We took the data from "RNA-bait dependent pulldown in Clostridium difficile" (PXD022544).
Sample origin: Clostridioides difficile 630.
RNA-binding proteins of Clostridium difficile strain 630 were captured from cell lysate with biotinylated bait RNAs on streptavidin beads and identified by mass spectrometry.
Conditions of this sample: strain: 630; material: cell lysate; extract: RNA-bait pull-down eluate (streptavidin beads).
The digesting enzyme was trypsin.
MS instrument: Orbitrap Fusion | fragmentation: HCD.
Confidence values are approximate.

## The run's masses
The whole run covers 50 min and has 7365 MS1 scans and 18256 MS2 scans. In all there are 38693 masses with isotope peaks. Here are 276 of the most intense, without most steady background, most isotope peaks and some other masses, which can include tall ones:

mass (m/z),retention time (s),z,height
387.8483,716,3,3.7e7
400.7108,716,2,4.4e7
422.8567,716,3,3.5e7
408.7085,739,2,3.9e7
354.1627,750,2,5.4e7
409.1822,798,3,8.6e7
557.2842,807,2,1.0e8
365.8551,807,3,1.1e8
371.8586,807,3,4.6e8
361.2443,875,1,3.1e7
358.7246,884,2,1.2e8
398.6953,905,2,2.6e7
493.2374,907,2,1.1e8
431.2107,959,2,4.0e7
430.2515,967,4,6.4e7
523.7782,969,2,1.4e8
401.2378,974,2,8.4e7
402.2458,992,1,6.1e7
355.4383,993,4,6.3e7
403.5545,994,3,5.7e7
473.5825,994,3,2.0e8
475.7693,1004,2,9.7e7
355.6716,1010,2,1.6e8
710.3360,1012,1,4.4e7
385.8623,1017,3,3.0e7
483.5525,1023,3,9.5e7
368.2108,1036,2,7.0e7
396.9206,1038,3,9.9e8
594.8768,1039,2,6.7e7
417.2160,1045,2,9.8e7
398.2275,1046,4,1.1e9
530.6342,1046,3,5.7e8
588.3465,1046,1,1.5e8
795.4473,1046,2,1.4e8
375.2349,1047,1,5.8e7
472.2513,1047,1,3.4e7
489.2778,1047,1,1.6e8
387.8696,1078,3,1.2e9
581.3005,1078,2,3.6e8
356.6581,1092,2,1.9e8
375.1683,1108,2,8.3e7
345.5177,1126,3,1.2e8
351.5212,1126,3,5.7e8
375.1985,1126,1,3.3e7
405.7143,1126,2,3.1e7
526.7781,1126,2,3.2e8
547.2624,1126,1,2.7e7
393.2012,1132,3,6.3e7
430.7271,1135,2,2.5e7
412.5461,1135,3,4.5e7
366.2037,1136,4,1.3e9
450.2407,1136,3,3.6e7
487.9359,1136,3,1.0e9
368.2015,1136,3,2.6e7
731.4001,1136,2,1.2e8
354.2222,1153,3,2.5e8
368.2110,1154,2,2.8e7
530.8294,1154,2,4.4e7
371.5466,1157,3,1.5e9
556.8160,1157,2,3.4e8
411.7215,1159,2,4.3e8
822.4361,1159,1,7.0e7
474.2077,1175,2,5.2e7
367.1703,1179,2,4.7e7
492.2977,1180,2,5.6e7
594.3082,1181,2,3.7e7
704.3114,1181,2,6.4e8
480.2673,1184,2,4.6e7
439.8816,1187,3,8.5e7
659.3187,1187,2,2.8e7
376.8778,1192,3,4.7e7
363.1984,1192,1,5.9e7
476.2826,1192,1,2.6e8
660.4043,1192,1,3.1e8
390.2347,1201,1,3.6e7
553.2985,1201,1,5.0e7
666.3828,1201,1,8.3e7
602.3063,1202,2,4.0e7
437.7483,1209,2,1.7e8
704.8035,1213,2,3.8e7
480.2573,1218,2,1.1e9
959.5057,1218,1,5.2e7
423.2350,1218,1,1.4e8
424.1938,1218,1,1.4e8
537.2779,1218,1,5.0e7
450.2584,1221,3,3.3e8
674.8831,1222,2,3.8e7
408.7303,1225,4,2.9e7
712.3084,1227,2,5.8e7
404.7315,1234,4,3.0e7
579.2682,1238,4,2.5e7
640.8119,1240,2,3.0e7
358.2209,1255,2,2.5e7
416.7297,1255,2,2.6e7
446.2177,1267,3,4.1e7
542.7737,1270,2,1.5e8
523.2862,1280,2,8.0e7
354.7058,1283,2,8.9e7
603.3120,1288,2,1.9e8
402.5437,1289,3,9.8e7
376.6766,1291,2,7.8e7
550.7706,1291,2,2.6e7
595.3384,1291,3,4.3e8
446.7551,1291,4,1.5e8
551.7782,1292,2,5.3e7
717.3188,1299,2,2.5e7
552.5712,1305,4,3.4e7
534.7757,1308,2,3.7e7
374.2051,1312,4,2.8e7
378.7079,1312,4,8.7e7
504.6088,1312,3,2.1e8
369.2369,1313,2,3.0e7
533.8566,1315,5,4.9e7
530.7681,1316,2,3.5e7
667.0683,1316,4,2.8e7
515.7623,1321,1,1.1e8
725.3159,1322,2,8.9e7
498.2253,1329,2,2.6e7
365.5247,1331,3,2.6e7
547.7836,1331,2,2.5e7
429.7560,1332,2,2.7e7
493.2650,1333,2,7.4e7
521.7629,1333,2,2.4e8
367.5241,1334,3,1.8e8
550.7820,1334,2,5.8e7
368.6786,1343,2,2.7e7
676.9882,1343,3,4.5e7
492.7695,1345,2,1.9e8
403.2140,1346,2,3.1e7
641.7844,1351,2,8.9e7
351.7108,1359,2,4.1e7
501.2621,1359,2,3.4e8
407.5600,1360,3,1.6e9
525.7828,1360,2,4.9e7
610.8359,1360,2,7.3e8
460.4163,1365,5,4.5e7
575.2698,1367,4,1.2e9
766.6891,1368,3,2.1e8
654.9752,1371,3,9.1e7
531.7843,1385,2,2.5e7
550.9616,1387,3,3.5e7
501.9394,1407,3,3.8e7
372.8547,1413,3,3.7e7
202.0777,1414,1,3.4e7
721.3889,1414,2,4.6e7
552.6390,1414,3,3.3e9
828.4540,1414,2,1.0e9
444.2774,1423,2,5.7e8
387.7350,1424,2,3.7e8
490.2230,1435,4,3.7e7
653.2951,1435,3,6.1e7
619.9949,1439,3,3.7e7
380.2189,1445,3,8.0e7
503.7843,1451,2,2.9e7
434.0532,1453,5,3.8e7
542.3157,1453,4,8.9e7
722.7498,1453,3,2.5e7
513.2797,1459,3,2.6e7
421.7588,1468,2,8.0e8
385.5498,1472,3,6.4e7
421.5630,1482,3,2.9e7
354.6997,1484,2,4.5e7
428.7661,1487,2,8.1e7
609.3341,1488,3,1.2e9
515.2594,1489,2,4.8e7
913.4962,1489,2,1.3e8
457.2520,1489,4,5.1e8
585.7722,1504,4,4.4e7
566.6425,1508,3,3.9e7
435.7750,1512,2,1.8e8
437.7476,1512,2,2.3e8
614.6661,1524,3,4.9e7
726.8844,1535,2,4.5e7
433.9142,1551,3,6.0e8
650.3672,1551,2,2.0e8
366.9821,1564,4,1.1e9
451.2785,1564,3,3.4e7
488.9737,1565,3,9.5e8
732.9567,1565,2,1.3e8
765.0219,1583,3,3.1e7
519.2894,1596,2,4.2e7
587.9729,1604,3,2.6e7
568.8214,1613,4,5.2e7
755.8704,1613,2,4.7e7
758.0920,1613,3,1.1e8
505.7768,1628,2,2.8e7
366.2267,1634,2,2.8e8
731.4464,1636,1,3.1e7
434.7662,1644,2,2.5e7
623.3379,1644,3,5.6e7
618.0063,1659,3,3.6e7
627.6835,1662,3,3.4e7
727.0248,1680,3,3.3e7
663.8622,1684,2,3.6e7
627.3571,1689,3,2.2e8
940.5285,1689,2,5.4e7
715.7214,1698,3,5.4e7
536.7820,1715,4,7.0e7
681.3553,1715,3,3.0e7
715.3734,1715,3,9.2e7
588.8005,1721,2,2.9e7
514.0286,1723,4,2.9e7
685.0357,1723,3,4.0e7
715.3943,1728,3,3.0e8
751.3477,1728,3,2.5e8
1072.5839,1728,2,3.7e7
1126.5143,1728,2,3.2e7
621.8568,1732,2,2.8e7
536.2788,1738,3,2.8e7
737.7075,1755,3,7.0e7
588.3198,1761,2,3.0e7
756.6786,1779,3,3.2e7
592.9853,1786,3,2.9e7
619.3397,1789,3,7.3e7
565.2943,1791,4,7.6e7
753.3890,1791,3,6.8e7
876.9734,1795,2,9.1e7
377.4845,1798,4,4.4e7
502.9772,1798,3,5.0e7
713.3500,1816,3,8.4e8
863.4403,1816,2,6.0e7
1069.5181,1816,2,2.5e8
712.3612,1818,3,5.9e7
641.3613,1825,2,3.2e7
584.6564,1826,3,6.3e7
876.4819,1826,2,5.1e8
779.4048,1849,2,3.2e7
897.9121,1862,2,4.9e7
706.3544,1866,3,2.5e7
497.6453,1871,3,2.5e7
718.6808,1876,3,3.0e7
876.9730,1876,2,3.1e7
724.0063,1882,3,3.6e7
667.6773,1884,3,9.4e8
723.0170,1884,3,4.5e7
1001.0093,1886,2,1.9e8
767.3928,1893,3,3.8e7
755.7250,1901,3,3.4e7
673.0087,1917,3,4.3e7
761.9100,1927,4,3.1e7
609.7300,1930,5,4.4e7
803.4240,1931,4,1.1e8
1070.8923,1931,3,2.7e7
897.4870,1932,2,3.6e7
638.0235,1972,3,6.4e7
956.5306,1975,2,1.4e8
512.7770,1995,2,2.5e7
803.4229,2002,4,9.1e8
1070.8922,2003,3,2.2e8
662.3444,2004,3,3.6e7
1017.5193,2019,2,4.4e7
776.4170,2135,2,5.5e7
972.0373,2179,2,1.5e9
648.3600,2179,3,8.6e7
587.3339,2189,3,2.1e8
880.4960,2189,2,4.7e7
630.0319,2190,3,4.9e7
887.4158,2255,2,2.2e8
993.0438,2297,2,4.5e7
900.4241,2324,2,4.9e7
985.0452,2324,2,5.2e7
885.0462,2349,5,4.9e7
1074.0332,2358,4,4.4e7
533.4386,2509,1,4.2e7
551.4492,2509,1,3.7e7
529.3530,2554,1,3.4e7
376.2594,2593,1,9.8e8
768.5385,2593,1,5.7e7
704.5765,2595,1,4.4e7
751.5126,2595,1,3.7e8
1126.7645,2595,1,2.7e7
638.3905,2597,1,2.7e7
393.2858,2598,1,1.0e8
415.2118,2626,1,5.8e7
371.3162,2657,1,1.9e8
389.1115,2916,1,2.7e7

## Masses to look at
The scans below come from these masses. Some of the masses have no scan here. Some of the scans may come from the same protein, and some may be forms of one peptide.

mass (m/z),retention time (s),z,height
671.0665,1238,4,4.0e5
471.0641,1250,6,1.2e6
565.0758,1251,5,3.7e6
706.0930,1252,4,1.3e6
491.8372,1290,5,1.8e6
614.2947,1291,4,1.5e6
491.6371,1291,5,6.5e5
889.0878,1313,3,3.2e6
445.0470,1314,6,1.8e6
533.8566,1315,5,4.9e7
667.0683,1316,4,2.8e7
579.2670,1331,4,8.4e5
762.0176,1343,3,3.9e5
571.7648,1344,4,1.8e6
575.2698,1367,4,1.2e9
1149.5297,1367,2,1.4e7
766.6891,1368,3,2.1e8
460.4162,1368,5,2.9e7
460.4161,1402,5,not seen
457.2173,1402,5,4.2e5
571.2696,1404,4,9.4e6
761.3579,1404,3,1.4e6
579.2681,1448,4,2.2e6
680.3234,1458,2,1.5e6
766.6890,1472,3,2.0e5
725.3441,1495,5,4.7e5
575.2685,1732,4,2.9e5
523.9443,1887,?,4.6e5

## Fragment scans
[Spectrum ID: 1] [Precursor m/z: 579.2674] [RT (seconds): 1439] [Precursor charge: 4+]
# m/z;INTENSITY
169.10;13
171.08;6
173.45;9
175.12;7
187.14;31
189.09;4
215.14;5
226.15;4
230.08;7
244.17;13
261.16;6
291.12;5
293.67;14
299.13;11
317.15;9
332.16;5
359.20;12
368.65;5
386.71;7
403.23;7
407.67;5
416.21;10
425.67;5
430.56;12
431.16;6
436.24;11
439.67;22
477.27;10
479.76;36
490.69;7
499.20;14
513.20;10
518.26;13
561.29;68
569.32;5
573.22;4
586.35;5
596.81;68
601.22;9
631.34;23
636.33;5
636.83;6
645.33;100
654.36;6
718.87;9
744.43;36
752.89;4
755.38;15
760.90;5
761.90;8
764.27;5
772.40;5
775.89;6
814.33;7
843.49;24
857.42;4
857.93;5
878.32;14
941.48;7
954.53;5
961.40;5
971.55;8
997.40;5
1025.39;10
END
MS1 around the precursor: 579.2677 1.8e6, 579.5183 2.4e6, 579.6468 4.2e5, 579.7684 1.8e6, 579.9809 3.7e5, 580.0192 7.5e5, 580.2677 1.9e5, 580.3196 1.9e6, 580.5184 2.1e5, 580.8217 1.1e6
Top hit: YM(+15.99)H(+15.99)HYNFPAYSVGEARPSR
How sure: 0.35
Alternative assignments: YM(+15.99)HH(+15.99)YNFPAYSVGEARPSR (0.35)
Explained peaks (first sequence): int(PA) = 169.10, y(1) = 175.12, int(H(+15.99)H) = 291.12, y(5)^2 = 293.67, y(3) = 359.20, y(7)^2 = 386.71, y(12)^3 = 430.56, y(8)^2 = 436.24, b(6)^2 = 439.67, y(9)^2 = 479.76, b(7)^2 = 513.20, int(PAYSV) = 518.26, y(10)^2 = 561.29, y(5)-17 = 569.32, a(4) = 573.22, y(5) = 586.35, y(11)^2 = 596.81, b(4) = 601.22, y(12)-18^2 = 636.33, y(12)-17^2 = 636.83, y(12)^2 = 645.33, y(13)^2 = 718.87, y(7)-17 = 755.38, y(7) = 772.40, y(14)^2 = 775.89, b(6)-64 = 814.33, y(15)^2 = 857.42, y(15)^2 iso1 = 857.93, b(6) = 878.32, y(9)-17 = 941.48, b(7)-64 = 961.40, a(7) = 997.40, b(7) = 1025.39

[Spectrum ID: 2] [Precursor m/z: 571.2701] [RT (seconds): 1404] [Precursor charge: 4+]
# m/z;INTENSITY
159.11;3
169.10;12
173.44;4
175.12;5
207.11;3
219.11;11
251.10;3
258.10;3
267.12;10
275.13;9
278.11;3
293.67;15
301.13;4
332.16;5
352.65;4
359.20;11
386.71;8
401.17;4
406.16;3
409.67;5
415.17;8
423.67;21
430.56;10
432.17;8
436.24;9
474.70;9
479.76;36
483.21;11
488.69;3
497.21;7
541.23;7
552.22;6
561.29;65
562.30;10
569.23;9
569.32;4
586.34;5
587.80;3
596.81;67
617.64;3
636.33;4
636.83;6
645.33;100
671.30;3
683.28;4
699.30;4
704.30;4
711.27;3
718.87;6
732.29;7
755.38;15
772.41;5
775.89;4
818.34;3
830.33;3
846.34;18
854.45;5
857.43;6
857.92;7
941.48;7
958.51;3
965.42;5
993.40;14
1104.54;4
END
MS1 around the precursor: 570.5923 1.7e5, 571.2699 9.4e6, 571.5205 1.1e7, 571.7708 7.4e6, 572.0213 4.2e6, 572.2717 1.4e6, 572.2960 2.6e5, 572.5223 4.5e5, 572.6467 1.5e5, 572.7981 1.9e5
Top hit: YMHHYNFPAYSVGEARPSR
How sure: 0.99
Explained peaks: int(PA) = 169.10, y(1) = 175.12, int(YS) = 251.10, a(2) = 267.12, int(HH) = 275.13, int(YN) = 278.11, y(5)^2 = 293.67, int(HY) = 301.13, int(PAY) = 332.16, y(3) = 359.20, y(7)^2 = 386.71, int(MHH) = 406.16, b(6)^2 = 423.67, y(12)^3 = 430.56, b(3) = 432.17, y(8)^2 = 436.24, y(9)^2 = 479.76, b(7)-17^2 = 488.69, b(7)^2 = 497.21, a(4) = 541.23, y(10)^2 = 561.29, b(4) = 569.23, y(5)-17 = 569.32, y(5) = 586.34, y(11)-18^2 = 587.80, y(11)^2 = 596.81, y(16)^3 = 617.64, y(12)-18^2 = 636.33, y(12)-17^2 = 636.83, y(12)^2 = 645.33, a(5) = 704.30, y(13)^2 = 718.87, b(5) = 732.29, y(7)-17 = 755.38, y(7) = 772.41, y(14)^2 = 775.89, a(6) = 818.34, b(6) = 846.34, y(8)-17 = 854.45, y(15)^2 = 857.43, y(15)^2 iso1 = 857.92, y(9)-17 = 941.48, y(9) = 958.51, a(7) = 965.42, b(7) = 993.40, y(10)-17 = 1104.54

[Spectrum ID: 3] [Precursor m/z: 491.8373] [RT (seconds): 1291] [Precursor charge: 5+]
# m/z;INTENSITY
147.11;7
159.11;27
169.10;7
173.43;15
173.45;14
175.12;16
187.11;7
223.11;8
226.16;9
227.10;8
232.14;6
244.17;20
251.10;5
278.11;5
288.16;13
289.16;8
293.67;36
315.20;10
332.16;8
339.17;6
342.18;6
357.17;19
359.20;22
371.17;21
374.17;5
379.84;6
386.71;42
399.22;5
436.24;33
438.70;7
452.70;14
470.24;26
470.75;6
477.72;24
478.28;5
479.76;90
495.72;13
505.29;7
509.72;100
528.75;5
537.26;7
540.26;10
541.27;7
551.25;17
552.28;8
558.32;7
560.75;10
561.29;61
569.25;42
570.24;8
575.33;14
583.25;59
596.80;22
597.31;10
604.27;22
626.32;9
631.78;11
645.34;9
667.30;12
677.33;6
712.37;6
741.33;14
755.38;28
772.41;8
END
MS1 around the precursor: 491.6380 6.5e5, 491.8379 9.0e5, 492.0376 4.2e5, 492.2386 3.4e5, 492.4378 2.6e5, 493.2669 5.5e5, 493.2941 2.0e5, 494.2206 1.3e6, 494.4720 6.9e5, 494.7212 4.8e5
Top hit: RYM(+15.99)HHYNFPAYSVGEARPSR as its M+1 isotope
How sure: 0.85
Alternative assignments: RYMH(+15.99)HYNFPAYSVGEARPSR as its M+1 isotope (0.10)
Explained peaks (first sequence): int(SV-28) = 159.11, int(PA) = 169.10, y(1) = 175.12, int(SV) = 187.11, int(YS-28) = 223.11, int(YS) = 251.10, int(YN) = 278.11, y(5)^2 = 293.67, int(PAY) = 332.16, y(3)-17 = 342.18, y(3) = 359.20, b(5)^2 = 371.17, y(7)^2 = 386.71, y(8)^2 = 436.24, b(6)^2 = 452.70, y(9)-18^2 = 470.75, y(9)^2 = 479.76, b(7)^2 = 509.72, y(10)-18^2 = 552.28, y(10)^2 = 561.29, b(8)^2 = 583.25, y(11)^2 = 596.80, b(4) = 604.27, b(9)^2 = 631.78, y(12)^2 = 645.34, b(10)^2 = 667.30, b(5)-64 = 677.33, b(5) = 741.33, y(7)-17 = 755.38, y(7) = 772.41

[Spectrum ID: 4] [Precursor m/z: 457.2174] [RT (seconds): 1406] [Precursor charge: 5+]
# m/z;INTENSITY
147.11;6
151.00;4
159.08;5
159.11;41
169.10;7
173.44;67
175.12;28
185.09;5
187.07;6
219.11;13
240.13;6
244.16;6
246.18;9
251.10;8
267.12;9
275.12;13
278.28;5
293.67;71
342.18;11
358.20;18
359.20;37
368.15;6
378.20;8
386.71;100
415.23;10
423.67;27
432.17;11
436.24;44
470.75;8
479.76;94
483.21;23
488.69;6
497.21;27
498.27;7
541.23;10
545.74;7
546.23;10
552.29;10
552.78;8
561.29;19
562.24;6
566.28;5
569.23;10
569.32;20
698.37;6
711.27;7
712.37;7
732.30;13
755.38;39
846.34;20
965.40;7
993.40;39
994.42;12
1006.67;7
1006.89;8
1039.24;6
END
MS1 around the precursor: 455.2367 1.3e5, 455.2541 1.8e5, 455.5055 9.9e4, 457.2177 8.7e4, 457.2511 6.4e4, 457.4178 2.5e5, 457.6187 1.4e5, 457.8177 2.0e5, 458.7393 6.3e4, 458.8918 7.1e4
Same neutral mass as scan 2, in a different charge state and at about the same time. The peaks in common include scan 2's b(7)^2, y(1), y(3), y(5)^2, y(7)^2, y(8)^2, y(9)^2 and y(10)^2.
Top hit: YMHHYNFPAYSVGEARPSR
How sure: 0.99
Explained peaks: int(GE-28) = 159.08, int(PA) = 169.10, y(1) = 175.12, int(PS) = 185.09, int(GE) = 187.07, int(YS) = 251.10, a(2) = 267.12, int(HH) = 275.12, y(5)^2 = 293.67, y(3)-17 = 342.18, y(6)^2 = 358.20, y(3) = 359.20, y(7)-17^2 = 378.20, y(7)^2 = 386.71, b(6)^2 = 423.67, b(3) = 432.17, y(8)^2 = 436.24, y(9)-18^2 = 470.75, y(9)^2 = 479.76, b(7)-17^2 = 488.69, b(7)^2 = 497.21, y(4)-17 = 498.27, a(4) = 541.23, b(8)^2 = 545.74, y(10)-18^2 = 552.29, y(10)-17^2 = 552.78, y(10)^2 = 561.29, b(4) = 569.23, y(5)-17 = 569.32, y(6)-17 = 698.37, b(5) = 732.30, y(7)-17 = 755.38, b(6) = 846.34, b(7) = 993.40

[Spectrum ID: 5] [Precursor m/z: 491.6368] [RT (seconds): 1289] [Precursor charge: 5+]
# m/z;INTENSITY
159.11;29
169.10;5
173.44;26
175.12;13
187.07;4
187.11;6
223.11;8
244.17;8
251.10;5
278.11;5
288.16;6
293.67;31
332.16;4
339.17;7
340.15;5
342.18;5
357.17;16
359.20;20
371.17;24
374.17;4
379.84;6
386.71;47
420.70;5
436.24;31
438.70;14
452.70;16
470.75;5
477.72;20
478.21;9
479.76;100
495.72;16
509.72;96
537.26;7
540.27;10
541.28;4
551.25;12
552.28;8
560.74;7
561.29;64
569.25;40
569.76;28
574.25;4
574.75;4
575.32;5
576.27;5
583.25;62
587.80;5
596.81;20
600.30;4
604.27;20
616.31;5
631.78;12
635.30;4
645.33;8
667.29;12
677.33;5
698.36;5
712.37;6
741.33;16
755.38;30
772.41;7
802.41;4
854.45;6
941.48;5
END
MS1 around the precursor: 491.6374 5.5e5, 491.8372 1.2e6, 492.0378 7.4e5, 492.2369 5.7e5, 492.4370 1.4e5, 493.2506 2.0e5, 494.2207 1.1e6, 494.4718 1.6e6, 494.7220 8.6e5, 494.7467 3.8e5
Against scan 2, the neutral mass is about 172.10 Da heavier. Recurring here: that scan's y(5)^2, y(7), y(7)^2, y(8)^2, y(9)^2, y(10)^2, y(11)^2 and y(12)^2. Moved by the same mass, divided by the ion's charge: scan 2's b(3) to 604.27 (b(4) here), b(4) to 741.33 (b(5) here), b(6)^2 to 509.72 (b(7)^2 here), b(7)^2 to 583.25 (b(8)^2 here).
Top hit: RYM(+15.99)HHYNFPAYSVGEARPSR
How sure: 0.99
Explained peaks: int(SV-28) = 159.11, int(PA) = 169.10, y(1) = 175.12, int(GE) = 187.07, int(SV) = 187.11, int(YS-28) = 223.11, int(YS) = 251.10, int(YN) = 278.11, y(5)^2 = 293.67, int(PAY) = 332.16, b(7)^3 = 340.15, y(3)-17 = 342.18, y(3) = 359.20, b(5)^2 = 371.17, y(7)^2 = 386.71, y(8)^2 = 436.24, b(6)^2 = 452.70, y(9)-18^2 = 470.75, y(9)^2 = 479.76, b(7)^2 = 509.72, b(4)-64 = 540.27, y(10)-18^2 = 552.28, y(10)^2 = 561.29, b(8)-18^2 = 574.25, b(8)-18^2 iso1 = 574.75, a(4) = 576.27, b(8)^2 = 583.25, y(11)-18^2 = 587.80, y(11)^2 = 596.81, b(4) = 604.27, b(9)^2 = 631.78, y(12)^2 = 645.33, b(10)^2 = 667.29, b(5)-64 = 677.33, y(6)-17 = 698.36, b(5) = 741.33, y(7)-17 = 755.38, y(7) = 772.41, y(8)-17 = 854.45, y(9)-17 = 941.48

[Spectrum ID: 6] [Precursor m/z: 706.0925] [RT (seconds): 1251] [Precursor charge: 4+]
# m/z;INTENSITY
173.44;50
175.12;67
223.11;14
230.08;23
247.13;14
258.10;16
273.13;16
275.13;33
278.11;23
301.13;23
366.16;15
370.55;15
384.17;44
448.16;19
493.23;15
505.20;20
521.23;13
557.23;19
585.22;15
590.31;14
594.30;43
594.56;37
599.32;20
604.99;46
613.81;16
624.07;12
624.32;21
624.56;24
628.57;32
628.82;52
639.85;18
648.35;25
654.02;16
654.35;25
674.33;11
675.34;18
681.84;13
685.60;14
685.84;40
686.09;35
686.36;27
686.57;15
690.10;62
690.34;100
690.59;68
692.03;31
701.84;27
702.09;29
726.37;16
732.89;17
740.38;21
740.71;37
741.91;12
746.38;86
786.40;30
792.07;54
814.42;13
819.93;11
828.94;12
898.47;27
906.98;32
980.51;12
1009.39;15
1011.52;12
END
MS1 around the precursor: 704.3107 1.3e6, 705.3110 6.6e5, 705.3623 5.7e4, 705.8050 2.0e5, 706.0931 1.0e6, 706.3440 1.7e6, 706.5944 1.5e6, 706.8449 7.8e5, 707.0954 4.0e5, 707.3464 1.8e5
Top hit: YM(+15.99)HHYNFPAYSVGEARPSRGPGRR
How sure: 0.90
Explained peaks: y(1) = 175.12, y(10)^3 = 370.55, b(3)-64 = 384.17, b(3) = 448.16, b(7)^2 = 505.20, b(4)-64 = 521.23, a(4) = 557.23, b(4) = 585.22, y(21)^4 = 594.30, y(21)^4 iso1 = 594.56, y(17)^3 = 604.99, y(22)^4 = 628.57, y(22)^4 iso1 = 628.82, y(12)-17^2 = 639.85, y(12)^2 = 648.35, y(18)^3 = 654.02, y(18)^3 iso1 = 654.35, prec-64^4 = 690.10, prec-64^4 iso1 = 690.34, prec-64^4 iso2 = 690.59, y(19)^3 = 692.03, prec-17^4 = 701.84, prec-17^4 iso1 = 702.09, y(14)-17^2 = 732.89, y(20)^3 = 746.38, y(21)^3 = 792.07, y(15)-17^2 = 814.42, y(17)-17^2 = 898.47, y(17)^2 = 906.98, y(18)^2 = 980.51, b(7) = 1009.39

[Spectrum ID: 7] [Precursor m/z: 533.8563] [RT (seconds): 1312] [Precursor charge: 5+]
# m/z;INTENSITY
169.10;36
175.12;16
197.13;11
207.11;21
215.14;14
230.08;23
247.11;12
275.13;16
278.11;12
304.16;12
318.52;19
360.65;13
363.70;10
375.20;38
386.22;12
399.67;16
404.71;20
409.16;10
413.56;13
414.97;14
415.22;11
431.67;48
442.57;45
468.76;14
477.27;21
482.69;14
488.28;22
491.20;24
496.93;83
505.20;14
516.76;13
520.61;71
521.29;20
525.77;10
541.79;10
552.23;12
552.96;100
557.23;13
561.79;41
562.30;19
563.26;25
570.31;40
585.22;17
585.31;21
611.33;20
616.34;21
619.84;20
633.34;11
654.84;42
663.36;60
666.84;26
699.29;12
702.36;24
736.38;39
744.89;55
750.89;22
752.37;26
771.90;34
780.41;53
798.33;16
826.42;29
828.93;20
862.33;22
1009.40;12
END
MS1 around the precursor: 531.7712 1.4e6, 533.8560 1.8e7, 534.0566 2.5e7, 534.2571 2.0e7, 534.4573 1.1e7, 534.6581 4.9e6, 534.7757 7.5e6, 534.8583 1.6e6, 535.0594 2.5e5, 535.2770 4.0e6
Against scan 6, the neutral mass is about 156.10 Da lighter. Recurring here: scan 6's b(4), b(7), b(7)^2 and y(1). Moved by the same mass, divided by the ion's charge: that scan's y(10)^3 to 318.52 (y(9)^3 here), y(12)^2 to 570.31 (y(11)^2 here), y(17)^2 to 828.93 (y(16)^2 here), y(17)^3 to 552.96 (y(16)^3 here).
Top hit: YM(+15.99)HHYNFPAYSVGEARPSRGPGR
How sure: 0.99
Explained peaks: int(PA) = 169.10, y(1) = 175.12, b(2)-64 = 247.11, int(HH) = 275.13, int(YN) = 278.11, y(9)^3 = 318.52, y(7)^2 = 363.70, y(4) = 386.22, y(12)^3 = 413.56, b(6)^2 = 431.67, y(13)^3 = 442.57, y(9)-17^2 = 468.76, y(9)^2 = 477.27, y(14)^3 = 496.93, b(7)^2 = 505.20, y(15)^3 = 520.61, y(10)^2 = 541.79, y(16)^3 = 552.96, a(4) = 557.23, y(11)-17^2 = 561.79, y(11)^2 = 570.31, b(4) = 585.22, y(12)^2 = 619.84, y(13)-17^2 = 654.84, y(13)^2 = 663.36, y(14)-17^2 = 736.38, y(14)^2 = 744.89, y(15)-17^2 = 771.90, y(15)^2 = 780.41, b(6)-64 = 798.33, y(16)^2 = 828.93, b(6) = 862.33, b(7) = 1009.40

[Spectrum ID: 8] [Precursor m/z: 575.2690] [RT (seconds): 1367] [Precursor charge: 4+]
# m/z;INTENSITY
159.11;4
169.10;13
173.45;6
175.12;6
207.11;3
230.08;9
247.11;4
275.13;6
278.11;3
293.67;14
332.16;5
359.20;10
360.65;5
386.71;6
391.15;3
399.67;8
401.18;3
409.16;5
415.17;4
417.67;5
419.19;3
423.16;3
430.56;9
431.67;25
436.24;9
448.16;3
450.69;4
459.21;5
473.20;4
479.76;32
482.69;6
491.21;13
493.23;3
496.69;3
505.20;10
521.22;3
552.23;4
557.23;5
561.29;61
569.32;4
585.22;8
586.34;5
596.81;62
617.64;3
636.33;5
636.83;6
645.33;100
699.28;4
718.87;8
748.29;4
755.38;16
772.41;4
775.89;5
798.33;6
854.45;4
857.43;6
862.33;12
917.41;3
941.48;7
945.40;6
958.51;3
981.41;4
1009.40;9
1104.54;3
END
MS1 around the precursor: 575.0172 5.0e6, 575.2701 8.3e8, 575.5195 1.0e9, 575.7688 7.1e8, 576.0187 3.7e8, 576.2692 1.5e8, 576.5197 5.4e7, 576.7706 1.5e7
Against scan 2, this peptide measures about 16.00 Da heavier. Recurring here: that scan's y(10)^2, y(11)^2, y(12)^2, y(12)^3, y(13)^2, y(14)^2, y(15)^2 and y(16)^3. Moved by the same mass, divided by the ion's charge: that scan's b(3) to 448.16, b(4) to 585.22, b(5) to 748.29, b(6) to 862.33, b(6)^2 to 431.67.
Top hit: YM(+15.99)HHYNFPAYSVGEARPSR
How sure: 0.99
Explained peaks: int(PA) = 169.10, y(1) = 175.12, b(2)-64 = 247.11, int(HH) = 275.13, int(YN) = 278.11, y(5)^2 = 293.67, int(PAY) = 332.16, y(3) = 359.20, y(7)^2 = 386.71, int(PAYS) = 419.19, b(6)-17^2 = 423.16, y(12)^3 = 430.56, b(6)^2 = 431.67, y(8)^2 = 436.24, b(3) = 448.16, y(9)^2 = 479.76, b(7)-17^2 = 496.69, b(7)^2 = 505.20, b(4)-64 = 521.22, int(HHYN) = 552.23, a(4) = 557.23, y(10)^2 = 561.29, y(5)-17 = 569.32, b(4) = 585.22, y(5) = 586.34, y(11)^2 = 596.81, y(16)^3 = 617.64, y(12)-18^2 = 636.33, y(12)-17^2 = 636.83, y(12)^2 = 645.33, y(13)^2 = 718.87, b(5) = 748.29, y(7)-17 = 755.38, y(7) = 772.41, y(14)^2 = 775.89, b(6)-64 = 798.33, y(8)-17 = 854.45, y(15)^2 = 857.43, b(6) = 862.33, y(9)-17 = 941.48, b(7)-64 = 945.40, y(9) = 958.51, a(7) = 981.41, b(7) = 1009.40, y(10)-17 = 1104.54

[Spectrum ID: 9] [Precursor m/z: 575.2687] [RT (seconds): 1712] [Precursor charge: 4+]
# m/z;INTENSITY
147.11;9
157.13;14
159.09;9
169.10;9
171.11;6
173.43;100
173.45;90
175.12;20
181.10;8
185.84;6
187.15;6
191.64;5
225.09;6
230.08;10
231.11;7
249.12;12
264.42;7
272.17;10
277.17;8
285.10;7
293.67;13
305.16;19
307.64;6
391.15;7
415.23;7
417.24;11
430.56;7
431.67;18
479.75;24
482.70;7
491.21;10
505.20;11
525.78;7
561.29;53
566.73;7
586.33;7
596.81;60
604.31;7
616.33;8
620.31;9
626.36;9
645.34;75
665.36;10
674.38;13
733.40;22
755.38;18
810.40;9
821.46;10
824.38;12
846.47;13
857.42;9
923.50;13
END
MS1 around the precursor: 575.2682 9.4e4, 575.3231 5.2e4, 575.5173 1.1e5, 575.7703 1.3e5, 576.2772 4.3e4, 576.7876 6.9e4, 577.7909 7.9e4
Same precursor as scan 8, but 6 min later. Recurring here: scan 8's y(1), y(5)^2, y(9)^2, y(10)^2, y(11)^2, y(12)^2, y(12)^3 and y(15)^2.
Top hit: YM(+15.99)HHYNFPAYSVGEARPSR
How sure: 0.90
Explained peaks: y(1) = 175.12, y(5)^2 = 293.67, y(12)^3 = 430.56, b(6)^2 = 431.67, y(9)^2 = 479.75, b(7)^2 = 505.20, y(10)^2 = 561.29, y(11)^2 = 596.81, y(12)^2 = 645.34, y(7)-17 = 755.38, y(15)^2 = 857.42

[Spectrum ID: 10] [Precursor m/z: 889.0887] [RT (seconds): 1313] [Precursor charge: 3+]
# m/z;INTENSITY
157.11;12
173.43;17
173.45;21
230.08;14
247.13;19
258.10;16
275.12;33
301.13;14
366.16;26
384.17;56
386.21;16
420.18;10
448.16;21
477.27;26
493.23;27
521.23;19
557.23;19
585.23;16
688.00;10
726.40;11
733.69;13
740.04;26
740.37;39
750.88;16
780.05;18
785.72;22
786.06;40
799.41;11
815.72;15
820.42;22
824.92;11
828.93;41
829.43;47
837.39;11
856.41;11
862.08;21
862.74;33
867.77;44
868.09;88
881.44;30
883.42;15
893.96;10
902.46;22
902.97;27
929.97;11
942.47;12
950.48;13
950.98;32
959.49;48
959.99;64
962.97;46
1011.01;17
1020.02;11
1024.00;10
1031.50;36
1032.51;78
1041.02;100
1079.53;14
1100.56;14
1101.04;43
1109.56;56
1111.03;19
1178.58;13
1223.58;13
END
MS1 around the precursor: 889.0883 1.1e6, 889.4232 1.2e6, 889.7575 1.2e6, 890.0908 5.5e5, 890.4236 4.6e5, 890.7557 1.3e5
Same neutral mass as scan 7, in a different charge state and at about the same time. Shared peaks include scan 7's b(4), y(4), y(9)^2 and y(16)^2.
Top hit: YM(+15.99)HHYNFPAYSVGEARPSRGPGR
How sure: 0.90
Explained peaks: y(1)-18 = 157.11, b(3)-64 = 384.17, y(4) = 386.21, a(3) = 420.18, b(3) = 448.16, y(9)^2 = 477.27, b(4)-64 = 521.23, a(4) = 557.23, b(4) = 585.23, y(7) = 726.40, y(20)^3 = 740.04, y(20)^3 iso1 = 740.37, y(21)^3 = 785.72, y(21)^3 iso1 = 786.06, y(16)-17^2 = 820.42, y(16)^2 = 828.93, y(16)^2 iso1 = 829.43, prec-17^3 = 883.42, y(17)-17^2 = 893.96, y(17)^2 = 902.46, y(17)^2 iso1 = 902.97, y(18)-18^2 = 950.48, y(18)-17^2 = 950.98, y(18)^2 = 959.49, y(18)^2 iso1 = 959.99, y(19)-17^2 = 1032.51, y(19)^2 = 1041.02, y(20)-18^2 = 1100.56, y(20)-17^2 = 1101.04, y(20)^2 = 1109.56

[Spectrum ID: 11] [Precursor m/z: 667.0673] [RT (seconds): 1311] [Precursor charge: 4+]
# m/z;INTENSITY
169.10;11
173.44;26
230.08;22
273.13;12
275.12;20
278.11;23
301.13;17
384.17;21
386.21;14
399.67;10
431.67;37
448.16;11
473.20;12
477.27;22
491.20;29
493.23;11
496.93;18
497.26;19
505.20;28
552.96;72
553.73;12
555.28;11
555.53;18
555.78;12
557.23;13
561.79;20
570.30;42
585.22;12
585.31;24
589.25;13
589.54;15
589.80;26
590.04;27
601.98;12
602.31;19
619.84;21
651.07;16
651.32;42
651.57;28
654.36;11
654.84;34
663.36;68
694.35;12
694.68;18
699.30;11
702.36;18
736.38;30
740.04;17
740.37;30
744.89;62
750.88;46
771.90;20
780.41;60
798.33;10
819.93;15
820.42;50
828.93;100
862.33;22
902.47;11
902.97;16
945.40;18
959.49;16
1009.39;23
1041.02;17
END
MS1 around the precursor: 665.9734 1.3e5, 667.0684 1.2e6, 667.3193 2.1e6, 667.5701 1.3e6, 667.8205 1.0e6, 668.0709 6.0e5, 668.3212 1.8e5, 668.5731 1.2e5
Same neutral mass as scan 10, in a different charge state and at about the same time. Shared peaks include scan 10's b(4), y(4), y(9)^2, y(16)^2, y(17)^2, y(18)^2, y(19)^2 and y(20)^3.
Top hit: YM(+15.99)HHYNFPAYSVGEARPSRGPGR
How sure: 0.99
Explained peaks: int(PA) = 169.10, int(HY-28) = 273.13, int(HH) = 275.12, int(YN) = 278.11, int(HY) = 301.13, b(3)-64 = 384.17, y(4) = 386.21, b(6)^2 = 431.67, b(3) = 448.16, y(9)^2 = 477.27, y(14)^3 = 496.93, y(14)^3 iso1 = 497.26, b(7)^2 = 505.20, y(16)^3 = 552.96, b(8)^2 = 553.73, y(20)^4 = 555.28, y(20)^4 iso1 = 555.53, y(20)^4 iso2 = 555.78, y(11)-17^2 = 561.79, y(11)^2 = 570.30, b(4) = 585.22, b(9)^2 = 589.25, y(21)^4 = 589.54, y(17)^3 = 601.98, y(17)^3 iso1 = 602.31, y(12)^2 = 619.84, prec-64^4 = 651.07, prec-64^4 iso1 = 651.32, prec-64^4 iso2 = 651.57, y(13)-18^2 = 654.36, y(13)-17^2 = 654.84, y(13)^2 = 663.36, y(19)^3 = 694.35, y(19)^3 iso1 = 694.68, y(14)-17^2 = 736.38, y(20)^3 = 740.04, y(20)^3 iso1 = 740.37, y(14)^2 = 744.89, y(15)-17^2 = 771.90, y(15)^2 = 780.41, y(16)-18^2 = 819.93, y(16)-17^2 = 820.42, y(16)^2 = 828.93, b(6) = 862.33, y(17)^2 = 902.47, y(17)^2 iso1 = 902.97, b(7)-64 = 945.40, y(18)^2 = 959.49, b(7) = 1009.39, y(19)^2 = 1041.02

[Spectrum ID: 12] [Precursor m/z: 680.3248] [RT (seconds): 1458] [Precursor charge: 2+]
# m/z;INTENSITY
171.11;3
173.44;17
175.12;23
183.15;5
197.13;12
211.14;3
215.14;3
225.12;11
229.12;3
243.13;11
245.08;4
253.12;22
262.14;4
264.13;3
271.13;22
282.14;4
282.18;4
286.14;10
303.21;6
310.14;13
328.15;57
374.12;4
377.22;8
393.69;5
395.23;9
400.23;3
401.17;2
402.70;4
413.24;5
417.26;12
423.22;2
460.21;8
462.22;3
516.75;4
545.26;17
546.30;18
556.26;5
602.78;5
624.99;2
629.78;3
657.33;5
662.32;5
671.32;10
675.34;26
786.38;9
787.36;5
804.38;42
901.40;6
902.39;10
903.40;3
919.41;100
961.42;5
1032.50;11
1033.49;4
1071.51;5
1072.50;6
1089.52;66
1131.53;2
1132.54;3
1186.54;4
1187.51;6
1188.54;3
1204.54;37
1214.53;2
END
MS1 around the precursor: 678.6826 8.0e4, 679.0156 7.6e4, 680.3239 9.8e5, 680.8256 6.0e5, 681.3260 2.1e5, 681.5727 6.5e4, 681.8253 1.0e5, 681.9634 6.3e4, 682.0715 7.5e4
Top hit: (+42.01)-LDGLDEEENKR
How sure: 0.80
Explained peaks: int(GL) = 171.11, y(1) = 175.12, int(LD) = 229.12, a(2) = 243.13, int(DE) = 245.08, b(2)-18 = 253.12, b(2) = 271.13, int(DGL) = 286.14, y(2) = 303.21, b(3)-18 = 310.14, b(3) = 328.15, int(DEE) = 374.12, y(6)-18^2 = 393.69, y(3)-17 = 400.23, int(DGLD) = 401.17, y(6)^2 = 402.70, y(3) = 417.26, b(4)-18 = 423.22, y(7)^2 = 460.21, y(8)^2 = 516.75, y(9)^2 = 545.26, y(4) = 546.30, b(5) = 556.26, y(10)^2 = 602.78, y(5)-18 = 657.33, prec-18^2 = 671.32, y(5) = 675.34, y(6)-18 = 786.38, y(6)-17 = 787.36, y(6) = 804.38, y(7)-18 = 901.40, y(7)-17 = 902.39, y(7) = 919.41, y(8) = 1032.50, y(9)-18 = 1071.51, y(9)-17 = 1072.50, y(9) = 1089.52, y(10)-18 = 1186.54, y(10)-17 = 1187.51, y(10) = 1204.54

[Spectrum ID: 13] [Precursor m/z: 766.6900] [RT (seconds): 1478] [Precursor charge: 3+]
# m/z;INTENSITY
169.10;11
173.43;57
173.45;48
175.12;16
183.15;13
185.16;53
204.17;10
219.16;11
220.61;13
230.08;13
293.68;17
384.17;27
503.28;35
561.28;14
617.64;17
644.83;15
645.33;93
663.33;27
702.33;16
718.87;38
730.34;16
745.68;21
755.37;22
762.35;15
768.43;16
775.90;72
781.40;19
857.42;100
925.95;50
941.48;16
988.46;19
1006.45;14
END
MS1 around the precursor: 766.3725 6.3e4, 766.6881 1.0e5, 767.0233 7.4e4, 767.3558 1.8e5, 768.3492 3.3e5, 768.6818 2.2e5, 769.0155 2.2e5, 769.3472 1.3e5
Same neutral mass as scan 8, at another charge, but 2 min later. Recurring here: that scan's y(1), y(5)^2, y(10)^2, y(12)^2, y(13)^2, y(14)^2 and y(15)^2.
Top hit: YM(+15.99)HHYNFPAYSVGEARPSR
How sure: 0.90
Explained peaks: int(PA) = 169.10, y(1) = 175.12, y(5)^2 = 293.68, b(3)-64 = 384.17, y(10)^2 = 561.28, y(12)^2 = 645.33, y(17)^3 = 663.33, y(13)^2 = 718.87, y(7)-17 = 755.37, y(14)^2 = 775.90, y(15)^2 = 857.42, y(16)^2 = 925.95, y(9)-17 = 941.48

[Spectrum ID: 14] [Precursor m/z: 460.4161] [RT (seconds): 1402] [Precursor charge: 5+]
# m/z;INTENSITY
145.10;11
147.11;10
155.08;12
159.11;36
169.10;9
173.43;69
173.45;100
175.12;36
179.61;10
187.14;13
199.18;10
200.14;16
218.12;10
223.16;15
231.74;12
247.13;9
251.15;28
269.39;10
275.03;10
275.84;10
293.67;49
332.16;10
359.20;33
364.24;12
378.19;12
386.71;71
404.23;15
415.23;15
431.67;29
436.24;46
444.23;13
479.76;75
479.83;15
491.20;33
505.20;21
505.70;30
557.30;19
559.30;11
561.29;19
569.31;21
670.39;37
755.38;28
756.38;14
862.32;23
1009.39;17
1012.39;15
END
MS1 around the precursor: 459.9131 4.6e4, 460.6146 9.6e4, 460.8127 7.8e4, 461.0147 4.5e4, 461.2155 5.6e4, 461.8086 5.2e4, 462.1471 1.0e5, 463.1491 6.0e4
Same neutral mass as scan 9, in a different charge state, but 5 min earlier. Shared peaks include scan 9's b(6)^2, b(7)^2, y(1), y(5)^2, y(9)^2 and y(10)^2.
Top hit: YM(+15.99)HHYNFPAYSVGEARPSR
How sure: 0.99
Explained peaks: int(PA) = 169.10, y(1) = 175.12, y(5)^2 = 293.67, int(PAY) = 332.16, y(3) = 359.20, y(7)-17^2 = 378.19, y(7)^2 = 386.71, b(6)^2 = 431.67, y(8)^2 = 436.24, y(9)^2 = 479.76, b(7)^2 = 505.20, y(10)^2 = 561.29, y(5)-17 = 569.31, y(7)-17 = 755.38, b(6) = 862.32, b(7) = 1009.39

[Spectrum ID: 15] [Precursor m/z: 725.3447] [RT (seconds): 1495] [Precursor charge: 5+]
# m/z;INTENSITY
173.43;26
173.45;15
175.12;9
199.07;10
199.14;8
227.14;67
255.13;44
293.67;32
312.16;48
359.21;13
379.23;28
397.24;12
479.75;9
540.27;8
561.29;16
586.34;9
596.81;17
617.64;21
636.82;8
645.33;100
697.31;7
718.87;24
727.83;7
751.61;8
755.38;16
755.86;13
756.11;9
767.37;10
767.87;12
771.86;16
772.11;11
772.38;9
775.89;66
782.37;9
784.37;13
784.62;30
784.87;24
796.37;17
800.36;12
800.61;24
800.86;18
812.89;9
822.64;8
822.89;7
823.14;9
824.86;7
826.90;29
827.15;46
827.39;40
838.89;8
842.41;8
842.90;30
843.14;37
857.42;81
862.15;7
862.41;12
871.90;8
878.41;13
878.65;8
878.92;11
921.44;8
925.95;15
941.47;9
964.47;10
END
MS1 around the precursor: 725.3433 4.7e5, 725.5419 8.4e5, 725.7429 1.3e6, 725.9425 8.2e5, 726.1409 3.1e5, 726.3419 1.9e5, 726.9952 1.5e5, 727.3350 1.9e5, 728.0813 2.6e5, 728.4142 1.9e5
Top hit: (+26.02)-LDGLDEEENKRYM(+15.99)HHYNFPAYSVGEARPSR
How sure: 0.35
Explained peaks: y(1) = 175.12, a(2) = 227.14, b(2) = 255.13, y(5)^2 = 293.67, b(3) = 312.16, y(3) = 359.21, y(9)^2 = 479.75, b(5) = 540.27, y(10)^2 = 561.29, y(5) = 586.34, y(11)^2 = 596.81, y(16)^3 = 617.64, y(12)-17^2 = 636.82, y(12)^2 = 645.33, y(13)^2 = 718.87, y(7)-17 = 755.38, y(14)^2 = 775.89, y(15)^2 = 857.42, y(16)^2 = 925.95

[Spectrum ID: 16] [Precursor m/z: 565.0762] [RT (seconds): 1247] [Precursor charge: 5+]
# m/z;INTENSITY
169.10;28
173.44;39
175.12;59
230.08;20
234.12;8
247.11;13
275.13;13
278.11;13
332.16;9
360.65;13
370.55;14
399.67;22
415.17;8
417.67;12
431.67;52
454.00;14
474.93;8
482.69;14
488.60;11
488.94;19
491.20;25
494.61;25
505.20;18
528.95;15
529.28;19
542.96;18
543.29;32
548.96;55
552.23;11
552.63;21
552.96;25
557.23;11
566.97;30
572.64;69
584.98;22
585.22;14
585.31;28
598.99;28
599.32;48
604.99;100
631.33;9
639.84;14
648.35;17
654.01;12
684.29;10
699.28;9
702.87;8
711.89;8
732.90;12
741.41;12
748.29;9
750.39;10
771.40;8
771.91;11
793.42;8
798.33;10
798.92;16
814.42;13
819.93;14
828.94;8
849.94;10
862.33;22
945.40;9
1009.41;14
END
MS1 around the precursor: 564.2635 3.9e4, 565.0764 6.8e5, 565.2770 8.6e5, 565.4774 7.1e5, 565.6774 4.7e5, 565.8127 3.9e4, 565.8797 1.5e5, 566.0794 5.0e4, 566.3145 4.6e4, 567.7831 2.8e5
Same neutral mass as scan 6, at another charge and at about the same time. Shared peaks include scan 6's b(4), b(7)^2, y(1), y(10)^3, y(17)^3 and y(18)^3.
Top hit: YM(+15.99)HHYNFPAYSVGEARPSRGPGRR
How sure: 0.90
Explained peaks: int(PA) = 169.10, y(1) = 175.12, int(HH) = 275.13, int(YN) = 278.11, int(PAY) = 332.16, y(10)^3 = 370.55, int(HYN) = 415.17, b(6)^2 = 431.67, y(14)^3 = 494.61, b(7)^2 = 505.20, y(15)^3 = 548.96, int(HHYN) = 552.23, a(4) = 557.23, y(16)^3 = 572.64, b(4) = 585.22, y(17)^3 = 604.99, y(12)-17^2 = 639.84, y(18)^3 = 654.01, b(5)-64 = 684.29, y(14)-17^2 = 732.90, y(14)^2 = 741.41, b(5) = 748.29, b(6)-64 = 798.33, y(15)-17^2 = 814.42, y(16)-17^2 = 849.94, b(6) = 862.33, b(7)-64 = 945.40

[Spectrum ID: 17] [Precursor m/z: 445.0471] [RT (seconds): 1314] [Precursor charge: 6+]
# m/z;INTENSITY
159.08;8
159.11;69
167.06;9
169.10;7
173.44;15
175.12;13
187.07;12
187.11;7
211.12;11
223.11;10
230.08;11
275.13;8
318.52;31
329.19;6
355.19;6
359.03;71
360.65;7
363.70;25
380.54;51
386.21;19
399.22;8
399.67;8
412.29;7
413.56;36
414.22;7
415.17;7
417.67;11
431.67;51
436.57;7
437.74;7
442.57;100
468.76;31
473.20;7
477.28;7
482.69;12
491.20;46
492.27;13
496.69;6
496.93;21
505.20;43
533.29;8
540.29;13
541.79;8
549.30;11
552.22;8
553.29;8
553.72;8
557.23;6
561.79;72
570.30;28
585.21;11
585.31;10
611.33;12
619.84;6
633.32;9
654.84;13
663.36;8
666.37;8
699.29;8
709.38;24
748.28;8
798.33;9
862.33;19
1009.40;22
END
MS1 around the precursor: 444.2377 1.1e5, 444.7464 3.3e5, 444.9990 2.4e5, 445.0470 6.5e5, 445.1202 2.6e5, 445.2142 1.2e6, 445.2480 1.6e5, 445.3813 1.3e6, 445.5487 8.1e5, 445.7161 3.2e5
Same neutral mass as scan 11, at another charge and at about the same time. Shared peaks include scan 11's b(7), b(7)^2, y(4), y(9)^2, y(11)^2, y(12)^2, y(13)^2 and y(14)^3.
Top hit: YM(+15.99)HHYNFPAYSVGEARPSRGPGR
How sure: 0.99
Explained peaks: int(GE-28) = 159.08, int(SV-28) = 159.11, int(PA) = 169.10, y(1) = 175.12, int(GE) = 187.07, int(SV) = 187.11, int(HH) = 275.13, y(9)^3 = 318.52, y(3) = 329.19, y(7)-17^2 = 355.19, y(7)^2 = 363.70, y(11)^3 = 380.54, y(4) = 386.21, y(12)^3 = 413.56, int(HYN) = 415.17, b(6)^2 = 431.67, y(13)^3 = 442.57, y(9)-17^2 = 468.76, y(9)^2 = 477.28, b(7)-17^2 = 496.69, y(14)^3 = 496.93, b(7)^2 = 505.20, y(10)-17^2 = 533.29, y(11)-17^2 = 561.79, y(11)^2 = 570.30, y(12)^2 = 619.84, y(13)-17^2 = 654.84, y(13)^2 = 663.36, y(7)-17 = 709.38, b(6) = 862.33, b(7) = 1009.40

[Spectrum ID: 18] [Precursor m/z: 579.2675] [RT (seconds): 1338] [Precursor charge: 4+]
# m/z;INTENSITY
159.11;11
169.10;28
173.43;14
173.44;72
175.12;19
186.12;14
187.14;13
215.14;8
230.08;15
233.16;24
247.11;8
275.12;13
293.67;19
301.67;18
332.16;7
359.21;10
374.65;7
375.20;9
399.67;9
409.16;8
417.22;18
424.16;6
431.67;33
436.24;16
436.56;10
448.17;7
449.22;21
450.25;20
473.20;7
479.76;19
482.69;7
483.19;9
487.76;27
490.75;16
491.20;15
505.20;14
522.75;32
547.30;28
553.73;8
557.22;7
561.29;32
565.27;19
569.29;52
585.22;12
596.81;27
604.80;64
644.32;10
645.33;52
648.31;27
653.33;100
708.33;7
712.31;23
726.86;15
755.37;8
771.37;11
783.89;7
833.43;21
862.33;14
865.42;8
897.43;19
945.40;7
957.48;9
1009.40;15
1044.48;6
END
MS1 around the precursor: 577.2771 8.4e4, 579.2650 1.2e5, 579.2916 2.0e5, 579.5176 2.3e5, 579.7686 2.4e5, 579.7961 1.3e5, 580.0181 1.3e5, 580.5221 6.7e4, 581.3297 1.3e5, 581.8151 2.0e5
Relative to scan 13, this peptide measures about 15.99 Da heavier. Shared peaks include scan 13's y(1). Moved by the same mass, divided by the ion's charge: scan 13's y(5)^2 to 301.67, y(10)^2 to 569.29, y(12)^2 to 653.33, y(13)^2 to 726.86, y(14)^2 to 783.89.
Top hit: YM(+15.99)HHYNFPAYSVGEARP(+15.99)SR
How sure: 0.55
Alternative assignments: YMH(+15.99)HYNFPAYSVGEARP(+15.99)SR (0.05)
Explained peaks (first sequence): y(1) = 175.12, b(2)-64 = 247.11, y(5)^2 = 301.67, int(PAY) = 332.16, b(5)^2 = 374.65, y(3) = 375.20, b(6)^2 = 431.67, b(3) = 448.17, y(9)^2 = 487.76, b(7)^2 = 505.20, b(8)^2 = 553.73, y(10)^2 = 569.29, b(4) = 585.22, y(11)^2 = 604.80, y(12)-18^2 = 644.32, y(12)^2 = 653.33, y(13)^2 = 726.86, y(7)-17 = 771.37, y(14)^2 = 783.89, b(6) = 862.33, y(15)^2 = 865.42, b(7)-64 = 945.40, y(9)-17 = 957.48, b(7) = 1009.40

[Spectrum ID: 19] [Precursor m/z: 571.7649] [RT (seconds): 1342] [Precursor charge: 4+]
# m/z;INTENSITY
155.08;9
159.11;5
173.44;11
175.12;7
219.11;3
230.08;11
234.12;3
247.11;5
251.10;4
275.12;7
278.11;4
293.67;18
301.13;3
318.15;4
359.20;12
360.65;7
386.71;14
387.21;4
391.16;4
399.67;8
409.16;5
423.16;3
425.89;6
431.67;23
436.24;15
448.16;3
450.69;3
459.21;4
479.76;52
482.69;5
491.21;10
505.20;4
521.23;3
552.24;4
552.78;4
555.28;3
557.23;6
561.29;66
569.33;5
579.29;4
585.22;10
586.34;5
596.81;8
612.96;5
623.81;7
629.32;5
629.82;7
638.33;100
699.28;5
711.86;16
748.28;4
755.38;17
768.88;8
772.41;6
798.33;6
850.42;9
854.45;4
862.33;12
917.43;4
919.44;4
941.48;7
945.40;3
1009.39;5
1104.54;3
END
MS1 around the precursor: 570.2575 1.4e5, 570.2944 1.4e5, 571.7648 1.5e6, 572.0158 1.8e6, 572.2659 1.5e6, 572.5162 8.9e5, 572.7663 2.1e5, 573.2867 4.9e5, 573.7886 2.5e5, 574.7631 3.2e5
Top hit: YMHHYN(+0.98)FPAYSVGEARPSR as its M+1 isotope
How sure: 0.85
Explained peaks: y(1) = 175.12, y(5)^2 = 293.67, y(3) = 359.20, y(7)^2 = 386.71, y(8)^2 = 436.24, y(9)^2 = 479.76, y(10)-17^2 = 552.78, y(10)^2 = 561.29, y(5) = 586.34, y(11)^2 = 596.81, y(7)-17 = 755.38, y(7) = 772.41, y(8)-17 = 854.45, y(16)-18^2 = 917.43, y(9)-17 = 941.48, y(10)-17 = 1104.54

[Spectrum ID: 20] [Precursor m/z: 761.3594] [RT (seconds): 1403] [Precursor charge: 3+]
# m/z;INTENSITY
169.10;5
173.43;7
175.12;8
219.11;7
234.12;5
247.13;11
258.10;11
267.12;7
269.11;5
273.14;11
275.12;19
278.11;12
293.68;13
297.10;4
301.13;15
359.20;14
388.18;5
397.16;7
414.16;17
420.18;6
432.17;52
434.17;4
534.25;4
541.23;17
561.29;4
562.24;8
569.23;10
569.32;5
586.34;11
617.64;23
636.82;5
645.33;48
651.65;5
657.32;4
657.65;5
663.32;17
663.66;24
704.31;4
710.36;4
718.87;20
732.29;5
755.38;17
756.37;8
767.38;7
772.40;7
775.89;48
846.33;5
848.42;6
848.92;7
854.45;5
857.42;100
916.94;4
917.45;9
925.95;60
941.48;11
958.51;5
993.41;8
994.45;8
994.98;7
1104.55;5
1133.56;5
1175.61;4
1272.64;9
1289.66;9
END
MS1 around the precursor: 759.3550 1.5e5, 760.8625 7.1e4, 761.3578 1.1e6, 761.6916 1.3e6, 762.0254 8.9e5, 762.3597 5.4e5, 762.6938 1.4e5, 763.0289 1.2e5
Same neutral mass as scan 2, at another charge and at about the same time. Recurring here: that scan's y(7), y(9), y(10)^2, y(12)^2, y(13)^2, y(14)^2, y(15)^2 and y(16)^3.
Top hit: YMHHYNFPAYSVGEARPSR
How sure: 0.99
Explained peaks: int(PA) = 169.10, y(1) = 175.12, int(HH-28) = 247.13, a(2) = 267.12, int(MH) = 269.11, int(HY-28) = 273.14, int(HH) = 275.12, int(YN) = 278.11, y(5)^2 = 293.68, int(HY) = 301.13, y(3) = 359.20, b(3)-18 = 414.16, b(3) = 432.17, a(4) = 541.23, y(10)^2 = 561.29, int(HYNF) = 562.24, b(4) = 569.23, y(5)-17 = 569.32, y(5) = 586.34, y(16)^3 = 617.64, y(12)-17^2 = 636.82, y(12)^2 = 645.33, y(17)^3 = 663.32, y(17)^3 iso1 = 663.66, y(13)-17^2 = 710.36, y(13)^2 = 718.87, b(5) = 732.29, y(7)-17 = 755.38, y(14)-17^2 = 767.38, y(7) = 772.40, y(14)^2 = 775.89, b(6) = 846.33, y(15)-18^2 = 848.42, y(15)-17^2 = 848.92, y(8)-17 = 854.45, y(15)^2 = 857.42, y(16)-18^2 = 916.94, y(16)^2 = 925.95, y(9)-17 = 941.48, y(9) = 958.51, b(7) = 993.41, y(10)-17 = 1104.55, y(12)-17 = 1272.64, y(12) = 1289.66

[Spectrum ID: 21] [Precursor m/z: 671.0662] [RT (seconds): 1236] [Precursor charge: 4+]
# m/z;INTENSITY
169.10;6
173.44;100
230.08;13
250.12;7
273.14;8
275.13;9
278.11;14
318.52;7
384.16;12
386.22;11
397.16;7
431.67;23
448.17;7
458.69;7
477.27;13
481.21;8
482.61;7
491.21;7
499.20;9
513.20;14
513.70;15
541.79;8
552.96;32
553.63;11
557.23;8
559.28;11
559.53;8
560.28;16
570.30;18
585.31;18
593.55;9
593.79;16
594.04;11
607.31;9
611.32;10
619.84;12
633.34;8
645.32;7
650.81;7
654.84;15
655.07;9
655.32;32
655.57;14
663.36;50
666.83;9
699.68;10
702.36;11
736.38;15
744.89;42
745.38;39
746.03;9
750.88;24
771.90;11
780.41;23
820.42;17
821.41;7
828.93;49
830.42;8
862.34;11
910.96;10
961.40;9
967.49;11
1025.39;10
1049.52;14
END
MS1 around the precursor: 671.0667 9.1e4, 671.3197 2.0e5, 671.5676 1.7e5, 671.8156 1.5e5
Top hit: no confident match

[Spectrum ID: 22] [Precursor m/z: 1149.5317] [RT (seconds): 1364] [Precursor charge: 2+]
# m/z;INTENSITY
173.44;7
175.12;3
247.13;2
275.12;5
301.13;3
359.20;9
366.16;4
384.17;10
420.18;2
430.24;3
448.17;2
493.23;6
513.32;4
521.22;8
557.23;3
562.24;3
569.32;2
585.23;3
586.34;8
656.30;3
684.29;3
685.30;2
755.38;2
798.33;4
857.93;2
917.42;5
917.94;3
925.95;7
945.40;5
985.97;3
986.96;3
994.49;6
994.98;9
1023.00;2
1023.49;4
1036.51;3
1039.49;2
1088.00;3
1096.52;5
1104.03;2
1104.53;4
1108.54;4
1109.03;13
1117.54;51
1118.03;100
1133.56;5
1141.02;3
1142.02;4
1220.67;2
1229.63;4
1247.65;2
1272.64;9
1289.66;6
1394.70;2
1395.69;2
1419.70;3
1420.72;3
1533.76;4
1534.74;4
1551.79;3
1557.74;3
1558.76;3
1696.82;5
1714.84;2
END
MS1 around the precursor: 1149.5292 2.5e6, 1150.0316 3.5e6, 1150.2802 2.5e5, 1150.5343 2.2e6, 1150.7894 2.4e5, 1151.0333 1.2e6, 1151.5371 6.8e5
Same neutral mass as scan 8, at another charge and at about the same time. Shared peaks include that scan's b(3), b(4), y(1), y(3) and y(5).
Top hit: YM(+15.99)HHYNFPAYSVGEARPSR
How sure: 0.90
Explained peaks: y(1) = 175.12, y(3) = 359.20, b(3)-64 = 384.17, b(3) = 448.17, b(4)-64 = 521.22, a(4) = 557.23, int(HYNF) = 562.24, y(5)-17 = 569.32, b(4) = 585.23, y(5) = 586.34, b(5)-64 = 684.29, y(7)-17 = 755.38, b(6)-64 = 798.33, y(16)-17^2 = 917.42, y(16)^2 = 925.95, b(7)-64 = 945.40, y(17)-17^2 = 985.97, y(17)^2 = 994.49, y(17)^2 iso1 = 994.98, y(10)-17 = 1104.53, prec-64^2 = 1117.54, prec-64^2 iso1 = 1118.03, prec-17^2 = 1141.02, y(12)-17 = 1272.64, y(12) = 1289.66, y(13)-17 = 1419.70, y(14)-17 = 1533.76, y(15)-17 = 1696.82

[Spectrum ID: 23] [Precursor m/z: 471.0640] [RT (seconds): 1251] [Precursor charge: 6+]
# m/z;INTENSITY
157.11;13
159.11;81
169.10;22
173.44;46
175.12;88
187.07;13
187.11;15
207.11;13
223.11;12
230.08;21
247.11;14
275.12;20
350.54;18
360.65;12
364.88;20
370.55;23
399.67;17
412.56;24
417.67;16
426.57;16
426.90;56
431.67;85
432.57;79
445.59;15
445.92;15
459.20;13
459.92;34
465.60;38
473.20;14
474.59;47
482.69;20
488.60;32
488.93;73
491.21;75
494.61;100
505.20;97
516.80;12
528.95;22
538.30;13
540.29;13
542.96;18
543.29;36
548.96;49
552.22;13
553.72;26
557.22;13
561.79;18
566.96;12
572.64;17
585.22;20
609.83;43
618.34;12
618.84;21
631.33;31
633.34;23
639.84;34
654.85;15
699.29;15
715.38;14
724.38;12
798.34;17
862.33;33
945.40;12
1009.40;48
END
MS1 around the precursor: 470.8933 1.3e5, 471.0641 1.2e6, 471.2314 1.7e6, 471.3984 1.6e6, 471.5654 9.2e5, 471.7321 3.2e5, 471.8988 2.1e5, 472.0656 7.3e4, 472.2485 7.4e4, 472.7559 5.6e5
Same neutral mass as scan 6, at another charge and at about the same time. Recurring here: scan 6's b(4), b(7), b(7)^2, y(1) and y(10)^3.
Top hit: YM(+15.99)HHYNFPAYSVGEARPSRGPGRR
How sure: 0.90
Explained peaks: y(1)-18 = 157.11, y(1) = 175.12, b(2)-64 = 247.11, y(10)^3 = 370.55, b(6)^2 = 431.67, y(12)^3 = 432.57, y(13)^3 = 465.60, y(14)^3 = 494.61, b(7)^2 = 505.20, y(15)^3 = 548.96, b(8)^2 = 553.72, y(16)^3 = 572.64, b(4) = 585.22, y(12)-17^2 = 639.84, b(6)-64 = 798.34, b(6) = 862.33, b(7)-64 = 945.40, b(7) = 1009.40

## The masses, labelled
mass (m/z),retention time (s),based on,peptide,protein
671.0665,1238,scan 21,not assigned,-
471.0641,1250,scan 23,YM(+15.99)HHYNFPAYSVGEARPSRGPGRR,pnp
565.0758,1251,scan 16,YM(+15.99)HHYNFPAYSVGEARPSRGPGRR,pnp
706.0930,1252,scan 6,YM(+15.99)HHYNFPAYSVGEARPSRGPGRR,pnp
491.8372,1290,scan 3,RYM(+15.99)HHYNFPAYSVGEARPSR as its M+1 isotope (site uncertain),pnp
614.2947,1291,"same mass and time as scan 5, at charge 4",RYM(+15.99)HHYNFPAYSVGEARPSR,pnp
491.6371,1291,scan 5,RYM(+15.99)HHYNFPAYSVGEARPSR,pnp
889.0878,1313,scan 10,YM(+15.99)HHYNFPAYSVGEARPSRGPGR,pnp
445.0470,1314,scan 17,YM(+15.99)HHYNFPAYSVGEARPSRGPGR,pnp
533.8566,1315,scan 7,YM(+15.99)HHYNFPAYSVGEARPSRGPGR,pnp
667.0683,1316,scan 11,YM(+15.99)HHYNFPAYSVGEARPSRGPGR,pnp
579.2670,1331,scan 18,YM(+15.99)HHYNFPAYSVGEARP(+15.99)SR (uncertain),"pnp, if the peptide is right"
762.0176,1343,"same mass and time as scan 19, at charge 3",YMHHYN(+0.98)FPAYSVGEARPSR as its M+1 isotope,pnp
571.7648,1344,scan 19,YMHHYN(+0.98)FPAYSVGEARPSR as its M+1 isotope,pnp
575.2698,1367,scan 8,YM(+15.99)HHYNFPAYSVGEARPSR,pnp
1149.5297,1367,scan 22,YM(+15.99)HHYNFPAYSVGEARPSR,pnp
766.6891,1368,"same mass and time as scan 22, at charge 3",YM(+15.99)HHYNFPAYSVGEARPSR,pnp
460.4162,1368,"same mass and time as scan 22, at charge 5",YM(+15.99)HHYNFPAYSVGEARPSR,pnp
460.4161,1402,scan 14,YM(+15.99)HHYNFPAYSVGEARPSR,pnp
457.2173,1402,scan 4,YMHHYNFPAYSVGEARPSR,pnp
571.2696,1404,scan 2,YMHHYNFPAYSVGEARPSR,pnp
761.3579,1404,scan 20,YMHHYNFPAYSVGEARPSR,pnp
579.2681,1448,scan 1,YM(+15.99)H(+15.99)HYNFPAYSVGEARPSR (only a guess),"pnp, if the peptide is right"
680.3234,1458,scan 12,(+42.01)-LDGLDEEENKR (uncertain),"pnp, if the peptide is right"
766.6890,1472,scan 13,YM(+15.99)HHYNFPAYSVGEARPSR,pnp
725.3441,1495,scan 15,(+26.02)-LDGLDEEENKRYM(+15.99)HHYNFPAYSVGEARPSR (only a guess),"pnp, if the peptide is right"
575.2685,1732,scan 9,YM(+15.99)HHYNFPAYSVGEARPSR,pnp
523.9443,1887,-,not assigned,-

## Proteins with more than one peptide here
- Scans 2, 3, 4, 5, 6, 7, 8, 9, 10, 11, 13, 14, 16, 17, 19, 20, 22 and 23: 4 peptides of Polyribonucleotide nucleotidyltransferase (pnp, Q18BI4). These scans cover residues 377-401 of its 703 residues. Scans 1, 12, 15 and 18 may belong here too.